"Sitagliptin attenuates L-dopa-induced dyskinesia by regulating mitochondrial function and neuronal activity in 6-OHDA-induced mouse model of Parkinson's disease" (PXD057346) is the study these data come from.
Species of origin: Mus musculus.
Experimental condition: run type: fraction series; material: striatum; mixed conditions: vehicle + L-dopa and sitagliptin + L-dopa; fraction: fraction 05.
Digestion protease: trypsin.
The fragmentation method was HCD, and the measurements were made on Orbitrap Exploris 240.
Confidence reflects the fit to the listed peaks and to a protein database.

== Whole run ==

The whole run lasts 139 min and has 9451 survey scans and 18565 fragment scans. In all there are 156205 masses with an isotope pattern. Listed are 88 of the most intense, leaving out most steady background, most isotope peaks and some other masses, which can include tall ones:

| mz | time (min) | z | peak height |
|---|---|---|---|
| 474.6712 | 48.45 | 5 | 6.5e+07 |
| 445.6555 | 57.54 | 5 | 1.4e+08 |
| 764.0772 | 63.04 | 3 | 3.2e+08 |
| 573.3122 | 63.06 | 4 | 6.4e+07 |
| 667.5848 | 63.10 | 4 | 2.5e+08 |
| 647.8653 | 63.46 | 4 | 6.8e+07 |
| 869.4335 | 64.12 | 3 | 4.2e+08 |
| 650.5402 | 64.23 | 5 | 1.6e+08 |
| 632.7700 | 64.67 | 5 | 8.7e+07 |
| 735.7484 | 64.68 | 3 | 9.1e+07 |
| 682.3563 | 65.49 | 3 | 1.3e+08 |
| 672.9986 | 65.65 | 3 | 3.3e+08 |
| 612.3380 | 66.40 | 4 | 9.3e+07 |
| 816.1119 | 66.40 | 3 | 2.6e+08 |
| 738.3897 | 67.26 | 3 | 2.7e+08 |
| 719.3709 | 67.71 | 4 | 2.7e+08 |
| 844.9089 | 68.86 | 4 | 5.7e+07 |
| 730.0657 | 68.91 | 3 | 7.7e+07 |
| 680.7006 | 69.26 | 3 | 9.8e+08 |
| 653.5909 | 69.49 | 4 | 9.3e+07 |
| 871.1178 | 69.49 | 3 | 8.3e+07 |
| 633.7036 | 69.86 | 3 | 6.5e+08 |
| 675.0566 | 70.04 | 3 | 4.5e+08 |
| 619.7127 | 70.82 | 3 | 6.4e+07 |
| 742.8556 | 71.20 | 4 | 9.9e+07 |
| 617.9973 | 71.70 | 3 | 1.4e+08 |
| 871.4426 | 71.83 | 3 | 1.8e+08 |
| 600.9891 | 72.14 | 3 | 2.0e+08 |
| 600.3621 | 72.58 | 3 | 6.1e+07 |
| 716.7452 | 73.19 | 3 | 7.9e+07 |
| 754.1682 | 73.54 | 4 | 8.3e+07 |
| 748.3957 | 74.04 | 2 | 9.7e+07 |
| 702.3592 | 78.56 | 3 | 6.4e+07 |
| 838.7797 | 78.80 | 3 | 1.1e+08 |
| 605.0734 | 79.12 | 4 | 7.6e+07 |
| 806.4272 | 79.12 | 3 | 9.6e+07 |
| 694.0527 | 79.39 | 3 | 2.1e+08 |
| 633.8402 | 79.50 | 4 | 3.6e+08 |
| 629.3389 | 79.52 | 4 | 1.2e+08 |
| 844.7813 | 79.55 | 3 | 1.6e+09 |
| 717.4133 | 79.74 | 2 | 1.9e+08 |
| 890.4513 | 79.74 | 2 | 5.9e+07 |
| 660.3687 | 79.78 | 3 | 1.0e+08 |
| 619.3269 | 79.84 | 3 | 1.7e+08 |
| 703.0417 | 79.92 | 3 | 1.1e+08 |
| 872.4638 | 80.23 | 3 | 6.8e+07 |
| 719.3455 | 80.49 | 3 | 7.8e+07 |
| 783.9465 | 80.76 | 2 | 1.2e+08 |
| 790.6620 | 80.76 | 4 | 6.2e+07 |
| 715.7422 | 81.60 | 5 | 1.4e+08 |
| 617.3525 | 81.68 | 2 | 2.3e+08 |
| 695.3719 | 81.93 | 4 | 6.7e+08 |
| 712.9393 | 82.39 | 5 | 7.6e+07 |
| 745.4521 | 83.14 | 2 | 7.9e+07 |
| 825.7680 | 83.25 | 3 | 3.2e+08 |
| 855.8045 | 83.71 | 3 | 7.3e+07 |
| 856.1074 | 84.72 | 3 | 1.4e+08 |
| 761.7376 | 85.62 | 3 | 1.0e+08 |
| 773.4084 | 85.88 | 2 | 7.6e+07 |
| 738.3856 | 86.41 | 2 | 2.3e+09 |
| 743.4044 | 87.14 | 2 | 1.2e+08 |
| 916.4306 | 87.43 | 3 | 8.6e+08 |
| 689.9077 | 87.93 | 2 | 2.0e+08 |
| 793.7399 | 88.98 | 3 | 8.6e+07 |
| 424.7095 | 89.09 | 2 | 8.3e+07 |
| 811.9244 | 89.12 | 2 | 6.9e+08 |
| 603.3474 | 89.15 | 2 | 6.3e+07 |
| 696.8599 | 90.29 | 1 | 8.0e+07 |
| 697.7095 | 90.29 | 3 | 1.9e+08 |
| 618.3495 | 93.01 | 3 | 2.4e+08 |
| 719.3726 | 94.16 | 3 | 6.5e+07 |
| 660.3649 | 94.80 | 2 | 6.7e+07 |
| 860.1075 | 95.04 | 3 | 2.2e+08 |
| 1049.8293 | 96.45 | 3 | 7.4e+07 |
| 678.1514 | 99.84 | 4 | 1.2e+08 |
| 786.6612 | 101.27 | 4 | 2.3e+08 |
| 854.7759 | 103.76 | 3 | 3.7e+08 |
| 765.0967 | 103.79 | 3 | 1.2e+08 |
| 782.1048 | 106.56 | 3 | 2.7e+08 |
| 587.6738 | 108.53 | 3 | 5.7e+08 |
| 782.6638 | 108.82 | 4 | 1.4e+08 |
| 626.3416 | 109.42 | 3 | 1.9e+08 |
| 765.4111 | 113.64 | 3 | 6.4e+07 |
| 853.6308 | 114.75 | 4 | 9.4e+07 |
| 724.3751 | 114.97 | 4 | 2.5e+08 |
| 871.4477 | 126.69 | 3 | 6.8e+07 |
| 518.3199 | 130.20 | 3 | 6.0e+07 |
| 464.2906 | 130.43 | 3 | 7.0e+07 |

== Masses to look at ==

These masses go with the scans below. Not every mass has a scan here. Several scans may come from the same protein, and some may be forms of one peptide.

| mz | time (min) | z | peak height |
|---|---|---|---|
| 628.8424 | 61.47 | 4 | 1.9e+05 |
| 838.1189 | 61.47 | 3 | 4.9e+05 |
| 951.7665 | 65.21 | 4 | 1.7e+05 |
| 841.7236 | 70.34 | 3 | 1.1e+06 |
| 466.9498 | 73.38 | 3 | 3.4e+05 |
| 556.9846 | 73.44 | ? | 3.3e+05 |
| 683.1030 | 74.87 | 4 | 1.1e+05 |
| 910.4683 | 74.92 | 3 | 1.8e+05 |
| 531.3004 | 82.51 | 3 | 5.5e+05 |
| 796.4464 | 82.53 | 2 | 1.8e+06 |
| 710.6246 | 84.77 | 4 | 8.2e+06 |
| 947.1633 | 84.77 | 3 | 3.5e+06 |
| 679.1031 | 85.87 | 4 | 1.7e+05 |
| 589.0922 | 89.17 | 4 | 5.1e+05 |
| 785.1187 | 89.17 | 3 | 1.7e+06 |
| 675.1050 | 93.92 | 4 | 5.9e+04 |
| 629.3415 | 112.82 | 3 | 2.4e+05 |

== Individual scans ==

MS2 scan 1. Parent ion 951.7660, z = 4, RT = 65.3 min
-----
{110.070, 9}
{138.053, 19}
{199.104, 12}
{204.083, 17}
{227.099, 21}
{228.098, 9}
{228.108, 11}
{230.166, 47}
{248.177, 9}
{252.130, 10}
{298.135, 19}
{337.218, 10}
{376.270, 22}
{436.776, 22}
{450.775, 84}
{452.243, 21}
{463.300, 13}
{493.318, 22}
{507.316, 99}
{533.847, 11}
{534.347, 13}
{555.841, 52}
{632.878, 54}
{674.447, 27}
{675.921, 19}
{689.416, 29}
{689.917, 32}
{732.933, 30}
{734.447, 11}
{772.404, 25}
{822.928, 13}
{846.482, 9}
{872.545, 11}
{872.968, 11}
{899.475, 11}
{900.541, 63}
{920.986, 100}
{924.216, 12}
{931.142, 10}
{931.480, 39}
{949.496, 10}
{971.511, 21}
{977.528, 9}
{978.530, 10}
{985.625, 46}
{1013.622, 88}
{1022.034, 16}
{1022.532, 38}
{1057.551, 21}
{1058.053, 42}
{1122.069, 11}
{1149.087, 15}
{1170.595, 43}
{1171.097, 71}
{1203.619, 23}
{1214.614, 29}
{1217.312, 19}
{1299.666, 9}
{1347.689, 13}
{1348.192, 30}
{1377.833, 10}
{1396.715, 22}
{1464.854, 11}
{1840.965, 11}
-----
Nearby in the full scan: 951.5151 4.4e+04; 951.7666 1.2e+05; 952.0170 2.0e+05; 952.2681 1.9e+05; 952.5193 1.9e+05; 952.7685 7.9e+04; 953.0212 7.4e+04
Identified fragments: 199.10 internal TP, 227.10 internal PE, 230.17 intact tag, 252.13 internal PPG, 298.14 internal PEA, 376.27 y1, 450.78 b4^2, 452.24 y7-NH3^2, 463.30 y2, 507.32 b5^2, 555.84 b6^2, 632.88 b8^2, 674.45 b2, 689.42 b9^2, 689.92 b9^2 isotope, 732.93 b10^2, 734.45 y5, 772.40 y13^2, 822.93 y14^2, 872.55 a4, 900.54 b4, 920.99 y16^2, 931.14 y26^3, 971.51 y17^2, 977.53 y8, 978.53 y8 isotope, 985.63 a5, 1013.62 b5, 1022.03 y18^2, 1022.53 y18^2 isotope, 1057.55 y19^2, 1058.05 y19^2 isotope, 1122.07 y20^2, 1170.60 y21^2, 1171.10 y21^2 isotope, 1203.62 y10, 1347.69 y25^2, 1348.19 y25^2 isotope, 1377.83 b9, 1464.85 b10, 1840.97 y16
Top hit: [TMT6plex]-SK[TMT6plex]PELPPGLSPEATTPVTPSRPEGGETGLSK[TMT6plex] 99%
From: Partner of Y14 and mago (Pym1, Q8CHP5)

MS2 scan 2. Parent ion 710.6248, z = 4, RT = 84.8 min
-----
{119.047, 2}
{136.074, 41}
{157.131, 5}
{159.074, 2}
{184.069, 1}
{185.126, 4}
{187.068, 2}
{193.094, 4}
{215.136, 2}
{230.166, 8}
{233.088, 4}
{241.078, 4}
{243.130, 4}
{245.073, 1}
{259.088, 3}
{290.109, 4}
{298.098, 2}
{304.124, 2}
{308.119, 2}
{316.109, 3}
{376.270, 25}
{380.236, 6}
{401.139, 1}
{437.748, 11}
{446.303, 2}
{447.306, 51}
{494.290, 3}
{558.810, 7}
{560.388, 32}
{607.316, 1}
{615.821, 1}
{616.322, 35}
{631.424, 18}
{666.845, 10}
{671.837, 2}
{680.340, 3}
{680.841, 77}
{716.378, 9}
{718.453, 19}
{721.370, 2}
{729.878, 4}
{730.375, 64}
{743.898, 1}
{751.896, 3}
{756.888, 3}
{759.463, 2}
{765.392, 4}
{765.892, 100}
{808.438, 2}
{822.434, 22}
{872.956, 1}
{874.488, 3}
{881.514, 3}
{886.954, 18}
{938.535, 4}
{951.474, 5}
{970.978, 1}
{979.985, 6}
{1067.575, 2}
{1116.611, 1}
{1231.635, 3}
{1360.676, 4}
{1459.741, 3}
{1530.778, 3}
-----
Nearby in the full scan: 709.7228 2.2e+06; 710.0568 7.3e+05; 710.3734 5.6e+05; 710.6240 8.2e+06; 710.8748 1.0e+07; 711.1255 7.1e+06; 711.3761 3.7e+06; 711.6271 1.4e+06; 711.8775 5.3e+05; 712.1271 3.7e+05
Identified fragments: 136.07 Imm-Y, 157.13 internal AL-CO, 159.07 internal SA, 185.13 internal AL, 187.07 internal EG, 215.14 internal LE-CO, 230.17 intact tag, 241.08 internal EE-H2O, 243.13 internal LE, 245.07 internal ED, 259.09 internal EE, 290.11 internal GYS-H2O, 298.10 internal EEG-H2O, 308.12 internal GYS, 316.11 internal EEG, 376.27 y1, 380.24 b3^2, 437.75 b4^2, 447.31 y2, 494.29 b5^2, 558.81 b6^2, 560.39 y3, 607.32 b7-H2O^2, 616.32 b7^2, 631.42 y4, 671.84 b8-H2O^2, 680.84 b8^2, 718.45 y5, 721.37 b9-H2O^2, 730.38 b9^2, 756.89 b10-H2O^2, 759.46 b3, 765.89 b10^2, 822.43 b11^2, 874.49 b4, 881.51 y6, 886.95 b12^2, 938.54 y7, 951.47 b13^2, 970.98 b14-H2O^2, 979.99 b14^2, 1067.58 y8, 1116.61 b6, 1231.64 b7, 1360.68 b8, 1459.74 b9, 1530.78 b10
Top hit: [TMT6plex]-GK[TMT6plex]DDLEDEVALEEGYSALAK[TMT6plex] 99%
From: Proenkephalin-B (Pdyn, O35852)

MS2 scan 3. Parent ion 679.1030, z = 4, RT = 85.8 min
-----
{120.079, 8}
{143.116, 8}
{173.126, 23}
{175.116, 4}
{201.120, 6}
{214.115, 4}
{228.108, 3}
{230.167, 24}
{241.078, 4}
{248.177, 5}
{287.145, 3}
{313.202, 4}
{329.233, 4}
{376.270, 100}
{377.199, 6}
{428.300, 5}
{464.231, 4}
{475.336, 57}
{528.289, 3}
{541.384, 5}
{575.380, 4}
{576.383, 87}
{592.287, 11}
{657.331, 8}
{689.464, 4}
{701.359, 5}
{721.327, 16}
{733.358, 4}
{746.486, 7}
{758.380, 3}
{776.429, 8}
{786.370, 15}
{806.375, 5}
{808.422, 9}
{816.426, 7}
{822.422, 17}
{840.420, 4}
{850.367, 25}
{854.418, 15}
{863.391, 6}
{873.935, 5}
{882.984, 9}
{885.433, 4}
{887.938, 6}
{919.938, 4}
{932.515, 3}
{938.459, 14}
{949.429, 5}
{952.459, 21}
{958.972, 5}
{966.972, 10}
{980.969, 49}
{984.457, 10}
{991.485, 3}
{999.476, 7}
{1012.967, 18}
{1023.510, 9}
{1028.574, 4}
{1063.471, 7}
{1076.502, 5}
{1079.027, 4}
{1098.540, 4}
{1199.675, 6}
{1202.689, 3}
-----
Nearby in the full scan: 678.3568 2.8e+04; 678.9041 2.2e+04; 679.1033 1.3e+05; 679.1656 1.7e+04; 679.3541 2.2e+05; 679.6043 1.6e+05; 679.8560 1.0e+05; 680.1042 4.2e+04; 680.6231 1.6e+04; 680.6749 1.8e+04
Identified fragments: 120.08 Imm-F, 173.13 internal TV-CO, 201.12 internal TV, 214.12 internal VN, 230.17 intact tag, 376.27 y1, 377.20 b1, 464.23 b2, 475.34 y2, 528.29 b3-CH4SO, 576.38 y3, 592.29 b3, 657.33 b4-CH4SO, 689.46 y4, 721.33 b4, 733.36 b10^2, 746.49 y5, 776.43 y11^2, 786.37 b5-CH4SO, 850.37 b5, 854.42 b12^2, 882.98 y13^2, 885.43 b6-CH4SO, 919.94 b13^2, 932.52 y14^2, 949.43 b6, 984.46 b14^2, 999.48 b7-CH4SO, 1012.97 b15^2, 1063.47 b7, 1098.54 b8-CH4SO
Top hit: [TMT6plex]-M[Oxidation]SQEEVNVFRLEMEGITVK[TMT6plex] 99%
From: Probable ATP-dependent RNA helicase DDX46 (Ddx46, Q569Z5)

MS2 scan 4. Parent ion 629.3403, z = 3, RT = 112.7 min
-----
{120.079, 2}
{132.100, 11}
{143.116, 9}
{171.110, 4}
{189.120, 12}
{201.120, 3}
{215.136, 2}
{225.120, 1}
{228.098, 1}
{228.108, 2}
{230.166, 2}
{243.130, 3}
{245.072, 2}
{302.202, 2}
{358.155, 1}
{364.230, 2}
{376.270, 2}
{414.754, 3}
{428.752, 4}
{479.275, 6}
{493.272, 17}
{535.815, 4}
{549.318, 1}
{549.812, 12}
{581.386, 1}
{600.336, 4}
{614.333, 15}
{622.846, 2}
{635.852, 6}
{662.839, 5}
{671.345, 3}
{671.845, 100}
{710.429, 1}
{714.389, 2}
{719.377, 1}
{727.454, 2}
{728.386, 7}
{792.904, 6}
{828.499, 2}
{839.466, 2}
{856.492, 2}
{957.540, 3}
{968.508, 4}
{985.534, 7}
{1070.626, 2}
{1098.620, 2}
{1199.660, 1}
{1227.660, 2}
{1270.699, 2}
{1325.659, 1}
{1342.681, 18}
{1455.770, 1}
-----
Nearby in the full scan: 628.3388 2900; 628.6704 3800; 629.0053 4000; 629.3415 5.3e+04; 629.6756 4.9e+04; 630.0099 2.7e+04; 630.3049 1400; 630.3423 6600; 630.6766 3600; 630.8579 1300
Identified fragments: 132.10 y1, 171.11 y2-H2O, 189.12 y2, 215.14 internal LE-CO, 225.12 internal LE-H2O, 230.17 intact tag, 243.13 internal LE, 245.07 internal ED, 302.20 y3, 358.16 internal LED, 364.23 b4^2, 428.75 b5^2, 493.27 b6^2, 549.81 b7^2, 581.39 b3-NH3, 614.33 b8^2, 662.84 b9-H2O^2, 671.85 b9^2, 710.43 b4-NH3, 719.38 b10-H2O^2, 727.45 b4, 728.39 b10^2, 792.90 b11^2, 828.50 a5, 839.47 b5-NH3, 856.49 b5, 957.54 a6, 968.51 b6-NH3, 985.53 b6, 1070.63 a7, 1098.62 b7, 1199.66 a8, 1227.66 b8, 1325.66 b9-NH3, 1342.68 b9, 1455.77 b10
Top hit: [TMT6plex]-RVLEEELEDLELGL 99%
From: Partner of Y14 and mago (Pym1, Q8CHP5)

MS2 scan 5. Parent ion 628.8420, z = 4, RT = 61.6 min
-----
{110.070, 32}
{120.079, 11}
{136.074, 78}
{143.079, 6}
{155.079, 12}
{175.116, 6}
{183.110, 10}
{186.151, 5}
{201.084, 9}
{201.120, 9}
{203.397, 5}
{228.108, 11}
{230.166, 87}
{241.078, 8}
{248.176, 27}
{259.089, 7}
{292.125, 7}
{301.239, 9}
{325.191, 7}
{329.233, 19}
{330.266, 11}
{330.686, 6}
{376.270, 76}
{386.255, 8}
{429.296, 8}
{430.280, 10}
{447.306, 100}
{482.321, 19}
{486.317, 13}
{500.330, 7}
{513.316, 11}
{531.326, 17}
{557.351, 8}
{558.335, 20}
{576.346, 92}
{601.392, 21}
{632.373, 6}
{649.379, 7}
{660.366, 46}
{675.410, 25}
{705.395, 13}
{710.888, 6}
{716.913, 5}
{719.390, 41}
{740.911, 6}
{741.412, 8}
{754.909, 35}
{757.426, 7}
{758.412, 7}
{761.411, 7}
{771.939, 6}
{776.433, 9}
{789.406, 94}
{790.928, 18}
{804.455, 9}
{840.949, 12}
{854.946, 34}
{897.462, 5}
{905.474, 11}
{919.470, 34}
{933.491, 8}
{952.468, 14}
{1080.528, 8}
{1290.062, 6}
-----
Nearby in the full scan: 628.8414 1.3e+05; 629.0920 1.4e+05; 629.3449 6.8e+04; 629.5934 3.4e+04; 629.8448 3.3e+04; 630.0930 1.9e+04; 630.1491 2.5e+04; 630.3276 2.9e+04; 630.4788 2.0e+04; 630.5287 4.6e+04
Identified fragments: 136.07 Imm-Y, 143.08 internal AA, 201.08 internal AE, 230.17 intact tag, 241.08 internal EE-H2O, 259.09 internal EE, 292.13 internal YQ, 301.24 a1, 329.23 b1, 376.27 y1, 429.30 y2-H2O, 430.28 b2, 447.31 y2, 486.32 internal QK[TMT6plex], 500.33 internal K[TMT6plex]AA, 513.32 b3-H2O, 531.33 b3, 557.35 internal QK[TMT6plex]A, 558.34 y3-H2O, 576.35 y3, 632.37 a4, 649.38 internal YQK[TMT6plex], 660.37 b4, 675.41 y4, 716.91 y9^2, 719.39 b8^2, 754.91 b9^2, 761.41 a5, 771.94 y10-H2O^2, 789.41 b5, 804.46 y5, 854.95 b11^2, 919.47 b12^2, 933.49 y6, 952.47 b6, 1080.53 b7
Top hit: [TMT6plex]-VTTEEYQK[TMT6plex]AAEEVEAK[TMT6plex] 99%
From: MICOS complex subunit Mic19 (Chchd3, Q9CRB9)

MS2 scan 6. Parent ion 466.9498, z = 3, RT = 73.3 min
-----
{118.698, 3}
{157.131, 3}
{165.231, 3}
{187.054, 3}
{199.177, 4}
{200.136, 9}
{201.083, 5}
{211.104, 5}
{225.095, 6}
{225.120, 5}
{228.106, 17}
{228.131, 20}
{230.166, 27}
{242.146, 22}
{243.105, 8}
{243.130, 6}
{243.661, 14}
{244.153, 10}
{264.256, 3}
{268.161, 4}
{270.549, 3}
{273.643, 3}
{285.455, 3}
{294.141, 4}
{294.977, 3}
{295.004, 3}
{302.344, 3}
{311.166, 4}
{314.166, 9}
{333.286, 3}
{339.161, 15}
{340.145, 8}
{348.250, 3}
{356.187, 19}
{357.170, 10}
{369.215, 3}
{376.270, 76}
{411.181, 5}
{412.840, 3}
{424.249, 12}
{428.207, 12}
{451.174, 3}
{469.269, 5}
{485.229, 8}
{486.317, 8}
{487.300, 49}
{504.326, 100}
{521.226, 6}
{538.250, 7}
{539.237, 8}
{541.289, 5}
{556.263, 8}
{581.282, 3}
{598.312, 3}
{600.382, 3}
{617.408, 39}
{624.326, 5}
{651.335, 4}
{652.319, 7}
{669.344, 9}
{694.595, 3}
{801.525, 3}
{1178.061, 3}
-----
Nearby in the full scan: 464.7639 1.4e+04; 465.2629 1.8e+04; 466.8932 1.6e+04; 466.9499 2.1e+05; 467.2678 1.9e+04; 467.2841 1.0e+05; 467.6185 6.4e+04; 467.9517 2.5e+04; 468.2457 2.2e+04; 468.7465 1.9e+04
Identified fragments: 200.14 internal NL-CO, 201.08 internal EA, 225.12 b2-NH3, 228.13 internal NL, 230.17 intact tag, 242.15 b2, 243.11 internal QN, 243.13 internal LE, 244.15 y2-NH3^2, 314.17 internal LEA, 339.16 b3-NH3, 356.19 b3, 357.17 internal NLE, 376.27 y1, 428.21 internal NLEA, 469.27 b4, 485.23 internal QNLE, 486.32 y2-H2O, 487.30 y2-NH3, 504.33 y2, 581.28 b5-NH3, 598.31 b5, 600.38 y3-NH3, 617.41 y3, 651.34 b6-H2O, 652.32 b6-NH3, 669.34 b6, 801.53 y5
Top hit: IQNLEALLQK[TMT6plex] 99%
From: Early endosome antigen 1 (Eea1, Q8BL66)

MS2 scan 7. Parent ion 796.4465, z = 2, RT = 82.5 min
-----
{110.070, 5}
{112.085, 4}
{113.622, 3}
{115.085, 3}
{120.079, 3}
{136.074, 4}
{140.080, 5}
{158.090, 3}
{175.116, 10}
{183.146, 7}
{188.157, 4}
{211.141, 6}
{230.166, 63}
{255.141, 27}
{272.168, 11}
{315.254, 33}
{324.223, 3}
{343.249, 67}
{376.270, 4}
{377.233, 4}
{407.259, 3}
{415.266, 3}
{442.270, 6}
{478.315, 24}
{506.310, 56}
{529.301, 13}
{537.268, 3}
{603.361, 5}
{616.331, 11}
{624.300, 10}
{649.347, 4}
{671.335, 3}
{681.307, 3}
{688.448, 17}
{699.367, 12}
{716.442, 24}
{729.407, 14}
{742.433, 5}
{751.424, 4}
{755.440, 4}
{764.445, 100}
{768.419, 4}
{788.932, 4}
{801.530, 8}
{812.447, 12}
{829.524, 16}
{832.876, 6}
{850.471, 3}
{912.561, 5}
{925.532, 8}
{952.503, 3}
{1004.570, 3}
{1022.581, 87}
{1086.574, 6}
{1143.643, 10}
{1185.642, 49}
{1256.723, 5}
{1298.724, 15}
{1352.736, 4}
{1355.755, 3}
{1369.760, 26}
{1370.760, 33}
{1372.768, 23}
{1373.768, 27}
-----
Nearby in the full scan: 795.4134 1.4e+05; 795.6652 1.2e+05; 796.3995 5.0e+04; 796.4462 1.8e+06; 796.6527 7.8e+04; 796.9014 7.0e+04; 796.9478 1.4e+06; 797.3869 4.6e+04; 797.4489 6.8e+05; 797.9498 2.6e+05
Identified fragments: 112.09 Imm-R-NH3, 136.07 Imm-Y, 158.09 y1-NH3, 175.12 y1, 230.17 intact tag, 255.14 y2-NH3, 272.17 y2, 315.25 a1, 324.22 internal PIL, 343.25 b1, 442.27 y4, 478.32 a2, 506.31 b2, 529.30 y5, 603.36 b3, 616.33 y6, 688.45 a4, 699.37 y7-CH4SO, 716.44 b4, 764.45 p-CH4SO^2, 801.53 a5, 812.45 y8-CH4SO, 829.52 b5, 912.56 b6-CH4SO, 925.53 y9-CH4SO, 1022.58 y10-CH4SO, 1086.57 y10, 1143.64 b9-CH4SO, 1185.64 y11-CH4SO, 1256.72 b10-CH4SO
Top hit: [TMT6plex]-LYPILM[Oxidation]SSGLPR 99%
From: Synergin gamma (Synrg, Q5SV85)

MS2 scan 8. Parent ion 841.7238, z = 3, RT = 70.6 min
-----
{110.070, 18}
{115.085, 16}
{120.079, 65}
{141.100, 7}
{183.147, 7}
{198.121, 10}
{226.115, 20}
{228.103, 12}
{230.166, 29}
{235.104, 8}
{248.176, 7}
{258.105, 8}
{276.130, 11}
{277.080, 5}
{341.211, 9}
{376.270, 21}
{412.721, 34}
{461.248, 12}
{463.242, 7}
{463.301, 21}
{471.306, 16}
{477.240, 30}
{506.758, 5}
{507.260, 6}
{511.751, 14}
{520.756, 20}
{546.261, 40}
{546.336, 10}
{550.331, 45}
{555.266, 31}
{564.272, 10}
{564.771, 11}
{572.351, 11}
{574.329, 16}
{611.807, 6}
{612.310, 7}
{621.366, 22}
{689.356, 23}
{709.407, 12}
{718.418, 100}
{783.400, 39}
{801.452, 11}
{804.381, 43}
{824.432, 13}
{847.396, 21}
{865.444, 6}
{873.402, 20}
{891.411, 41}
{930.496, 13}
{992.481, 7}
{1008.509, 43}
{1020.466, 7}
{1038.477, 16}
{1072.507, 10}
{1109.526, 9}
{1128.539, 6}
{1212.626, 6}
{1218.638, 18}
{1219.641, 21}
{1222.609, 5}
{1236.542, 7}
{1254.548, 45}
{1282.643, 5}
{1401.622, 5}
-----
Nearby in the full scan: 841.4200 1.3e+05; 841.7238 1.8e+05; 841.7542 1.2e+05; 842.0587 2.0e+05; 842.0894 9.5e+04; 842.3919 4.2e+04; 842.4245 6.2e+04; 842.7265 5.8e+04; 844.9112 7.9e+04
Identified fragments: 120.08 Imm-F, 230.17 intact tag, 235.10 internal SF, 258.11 internal QE, 276.13 internal FQ, 277.08 internal EM[Oxidation], 376.27 y1, 461.25 b3, 463.30 y2, 546.34 a4, 550.33 y3, 574.33 b4, 621.37 y4, 689.36 b5, 718.42 y5, 801.45 y6-CH4SO, 804.38 b6, 865.44 y6, 873.40 b7-H2O, 891.41 b7, 930.50 y7-CH4SO, 1020.47 b8-H2O, 1038.48 b8, 1236.54 b10-H2O, 1254.55 b10, 1401.62 b11
Top hit: [TMT6plex]-SGSIDDSFTDFQEM[Oxidation]PASSK[TMT6plex] 99%
From: Synergin gamma (Synrg, Q5SV85)

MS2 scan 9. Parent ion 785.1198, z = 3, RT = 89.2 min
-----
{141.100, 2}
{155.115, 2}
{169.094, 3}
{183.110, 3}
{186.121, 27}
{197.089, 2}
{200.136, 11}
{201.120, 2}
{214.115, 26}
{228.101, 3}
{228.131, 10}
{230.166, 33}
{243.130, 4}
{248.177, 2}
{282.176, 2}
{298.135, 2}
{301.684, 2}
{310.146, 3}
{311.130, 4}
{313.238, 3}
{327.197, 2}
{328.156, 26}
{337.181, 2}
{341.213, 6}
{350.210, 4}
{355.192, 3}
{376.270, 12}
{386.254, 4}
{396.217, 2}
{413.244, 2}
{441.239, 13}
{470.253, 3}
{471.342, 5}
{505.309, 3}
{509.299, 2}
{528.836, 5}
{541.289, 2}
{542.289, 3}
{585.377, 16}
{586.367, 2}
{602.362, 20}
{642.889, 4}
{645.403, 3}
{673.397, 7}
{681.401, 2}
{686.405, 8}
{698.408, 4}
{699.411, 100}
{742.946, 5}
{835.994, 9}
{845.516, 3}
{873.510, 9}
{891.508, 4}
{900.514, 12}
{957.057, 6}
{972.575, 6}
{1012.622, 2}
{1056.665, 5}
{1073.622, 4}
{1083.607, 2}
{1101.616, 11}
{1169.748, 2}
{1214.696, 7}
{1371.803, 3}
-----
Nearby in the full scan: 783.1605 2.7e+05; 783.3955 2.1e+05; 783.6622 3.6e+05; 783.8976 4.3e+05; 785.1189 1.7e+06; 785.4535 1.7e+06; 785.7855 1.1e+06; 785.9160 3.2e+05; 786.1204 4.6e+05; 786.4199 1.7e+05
Identified fragments: 183.11 internal SL-H2O, 186.12 a2, 197.09 b2-NH3, 200.14 internal NL-CO, 201.12 internal SL, 214.12 b2, 228.13 internal NL, 230.17 intact tag, 243.13 internal IE, 301.68 y3^2, 310.15 b3-H2O, 311.13 b3-NH3, 327.20 internal VNL, 328.16 b3, 341.21 internal NLI, 350.21 y4^2, 376.27 y1, 413.24 a4, 441.24 b4, 470.25 internal NLIE, 471.34 internal LK[TMT6plex], 505.31 y2, 528.84 y5^2, 585.38 y6^2, 586.37 internal DLK[TMT6plex], 602.36 y3, 642.89 y7^2, 673.40 internal SDLK[TMT6plex], 681.40 y4-H2O, 686.41 y8^2, 699.41 y4, 742.95 y9^2, 835.99 y11^2, 891.51 y12-H2O^2, 900.51 y12^2, 957.06 y13^2, 1056.67 y5, 1169.75 y6, 1371.80 y8
Top hit: NVNLIEVSLSDLK[TMT6plex]PPEK[TMT6plex] 99%
From: Calmodulin-regulated spectrin-associated protein 2 (Camsap2, Q8C1B1)

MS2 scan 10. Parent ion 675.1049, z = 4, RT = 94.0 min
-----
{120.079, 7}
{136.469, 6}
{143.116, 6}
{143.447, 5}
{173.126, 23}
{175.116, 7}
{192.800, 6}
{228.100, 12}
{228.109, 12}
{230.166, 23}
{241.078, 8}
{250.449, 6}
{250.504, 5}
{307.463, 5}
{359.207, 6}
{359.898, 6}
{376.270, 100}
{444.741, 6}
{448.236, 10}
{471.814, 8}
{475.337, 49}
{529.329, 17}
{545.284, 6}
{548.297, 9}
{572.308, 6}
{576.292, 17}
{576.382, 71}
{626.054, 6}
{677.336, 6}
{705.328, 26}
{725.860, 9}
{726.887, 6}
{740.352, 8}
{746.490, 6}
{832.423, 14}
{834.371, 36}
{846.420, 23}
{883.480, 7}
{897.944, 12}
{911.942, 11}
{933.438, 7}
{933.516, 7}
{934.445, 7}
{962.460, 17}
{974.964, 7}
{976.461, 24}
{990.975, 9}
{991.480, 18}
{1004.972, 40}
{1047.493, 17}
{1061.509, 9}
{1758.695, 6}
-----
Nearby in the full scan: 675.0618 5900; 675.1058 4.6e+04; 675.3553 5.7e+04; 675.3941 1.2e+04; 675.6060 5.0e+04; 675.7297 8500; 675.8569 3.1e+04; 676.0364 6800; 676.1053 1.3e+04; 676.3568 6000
Compared with scan 3, this peptide measures about 15.99 Da lighter. The peaks in common include scan 3's y1, y2, y3 and y5. Shifted by that mass: that scan's b2 to 448.24, b3 to 576.29, b4 to 705.33, b5 to 834.37, b6 to 933.44.
Identified fragments: 120.08 Imm-F, 230.17 intact tag, 376.27 y1, 448.24 b2, 475.34 y2, 548.30 a3, 576.29 b3, 576.38 y3, 677.34 a4, 705.33 b4, 746.49 y5, 834.37 b5, 846.42 b12^2, 911.94 b13^2, 933.44 b6, 934.45 b6 isotope, 976.46 b14^2, 1004.97 b15^2, 1061.51 b16^2
Top hit: [TMT6plex]-MSQEEVNVFRLEMEGITVK[TMT6plex] 99%
From: Probable ATP-dependent RNA helicase DDX46 (Ddx46, Q569Z5)

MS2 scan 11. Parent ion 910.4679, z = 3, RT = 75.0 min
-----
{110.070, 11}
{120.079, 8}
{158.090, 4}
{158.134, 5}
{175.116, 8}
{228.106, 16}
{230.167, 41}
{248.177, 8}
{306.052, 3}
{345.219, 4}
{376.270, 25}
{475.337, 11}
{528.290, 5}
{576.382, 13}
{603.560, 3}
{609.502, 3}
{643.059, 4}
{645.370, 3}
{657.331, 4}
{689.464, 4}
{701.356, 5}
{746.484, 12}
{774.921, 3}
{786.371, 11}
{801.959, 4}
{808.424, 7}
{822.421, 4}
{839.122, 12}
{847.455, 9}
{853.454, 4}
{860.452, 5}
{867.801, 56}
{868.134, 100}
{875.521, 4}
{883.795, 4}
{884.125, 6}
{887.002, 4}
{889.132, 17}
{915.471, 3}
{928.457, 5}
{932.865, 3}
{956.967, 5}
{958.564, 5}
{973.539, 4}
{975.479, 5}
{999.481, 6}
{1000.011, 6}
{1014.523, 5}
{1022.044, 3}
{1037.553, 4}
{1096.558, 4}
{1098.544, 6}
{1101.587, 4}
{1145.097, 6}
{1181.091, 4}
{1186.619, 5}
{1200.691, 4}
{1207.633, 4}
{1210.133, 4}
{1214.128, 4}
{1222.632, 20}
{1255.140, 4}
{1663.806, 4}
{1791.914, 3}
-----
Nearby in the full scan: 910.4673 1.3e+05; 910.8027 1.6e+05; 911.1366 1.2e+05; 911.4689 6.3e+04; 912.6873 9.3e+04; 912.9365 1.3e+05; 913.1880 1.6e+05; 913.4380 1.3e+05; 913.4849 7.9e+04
Relative to scan 3, this peptide measures about 16.00 Da heavier. Recurring here: scan 3's y1, y2, y3, y4 and y5.
Identified fragments: 120.08 Imm-F, 230.17 intact tag, 376.27 y1, 475.34 y2, 528.29 b3-CH4SO, 576.38 y3, 657.33 b4-CH4SO, 689.46 y4, 746.48 y5, 786.37 b5-CH4SO, 875.52 y6, 889.13 p-CH4SO^3, 958.56 y7-CH4SO, 999.48 b7-CH4SO, 1098.54 b8-CH4SO, 1200.69 y9-CH4SO
Top hit: [TMT6plex]-M[Oxidation]SQEEVNVFRLEM[Oxidation]EGITVK[TMT6plex] 90%
From: Probable ATP-dependent RNA helicase DDX46 (Ddx46, Q569Z5)

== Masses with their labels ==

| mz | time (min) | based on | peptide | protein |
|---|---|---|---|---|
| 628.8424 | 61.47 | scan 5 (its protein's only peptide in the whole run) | [TMT6plex]-VTTEEYQK[TMT6plex]AAEEVEAK[TMT6plex] | Chchd3 (rests on one peptide) |
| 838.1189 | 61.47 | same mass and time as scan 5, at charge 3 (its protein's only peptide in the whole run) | [TMT6plex]-VTTEEYQK[TMT6plex]AAEEVEAK[TMT6plex] | Chchd3 (rests on one peptide) |
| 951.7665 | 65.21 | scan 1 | [TMT6plex]-SK[TMT6plex]PELPPGLSPEATTPVTPSRPEGGETGLSK[TMT6plex] | Pym1 |
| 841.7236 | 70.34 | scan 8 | [TMT6plex]-SGSIDDSFTDFQEM[Oxidation]PASSK[TMT6plex] | Synrg |
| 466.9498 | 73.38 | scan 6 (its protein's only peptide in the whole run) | IQNLEALLQK[TMT6plex] | Eea1 (rests on one peptide) |
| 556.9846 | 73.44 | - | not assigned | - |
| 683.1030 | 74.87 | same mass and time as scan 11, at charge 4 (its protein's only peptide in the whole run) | [TMT6plex]-M[Oxidation]SQEEVNVFRLEM[Oxidation]EGITVK[TMT6plex] | Ddx46 (rests on one peptide) |
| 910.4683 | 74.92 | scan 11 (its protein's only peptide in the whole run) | [TMT6plex]-M[Oxidation]SQEEVNVFRLEM[Oxidation]EGITVK[TMT6plex] | Ddx46 (rests on one peptide) |
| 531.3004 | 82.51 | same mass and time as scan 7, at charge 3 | [TMT6plex]-LYPILM[Oxidation]SSGLPR | Synrg |
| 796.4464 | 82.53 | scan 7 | [TMT6plex]-LYPILM[Oxidation]SSGLPR | Synrg |
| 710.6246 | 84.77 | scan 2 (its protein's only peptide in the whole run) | [TMT6plex]-GK[TMT6plex]DDLEDEVALEEGYSALAK[TMT6plex] | Pdyn (rests on one peptide) |
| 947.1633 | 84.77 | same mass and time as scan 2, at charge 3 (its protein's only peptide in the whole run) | [TMT6plex]-GK[TMT6plex]DDLEDEVALEEGYSALAK[TMT6plex] | Pdyn (rests on one peptide) |
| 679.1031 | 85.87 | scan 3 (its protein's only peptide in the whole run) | [TMT6plex]-M[Oxidation]SQEEVNVFRLEMEGITVK[TMT6plex] | Ddx46 (rests on one peptide) |
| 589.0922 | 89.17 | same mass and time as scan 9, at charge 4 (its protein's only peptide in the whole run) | NVNLIEVSLSDLK[TMT6plex]PPEK[TMT6plex] | Camsap2 (rests on one peptide) |
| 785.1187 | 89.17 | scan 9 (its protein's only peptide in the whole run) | NVNLIEVSLSDLK[TMT6plex]PPEK[TMT6plex] | Camsap2 (rests on one peptide) |
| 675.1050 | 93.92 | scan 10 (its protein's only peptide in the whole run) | [TMT6plex]-MSQEEVNVFRLEMEGITVK[TMT6plex] | Ddx46 (rests on one peptide) |
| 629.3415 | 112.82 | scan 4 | [TMT6plex]-RVLEEELEDLELGL | Pym1 |

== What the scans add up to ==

- Scans 1 and 4: 2 peptides of Partner of Y14 and mago (Pym1, Q8CHP5). These scans cover residues 55-85 and 190-203 of its 203 residues.
- Scans 7 and 8: 2 peptides of Synergin gamma (Synrg, Q5SV85). These scans cover residues 319-330 and 465-483 of its 1306 residues.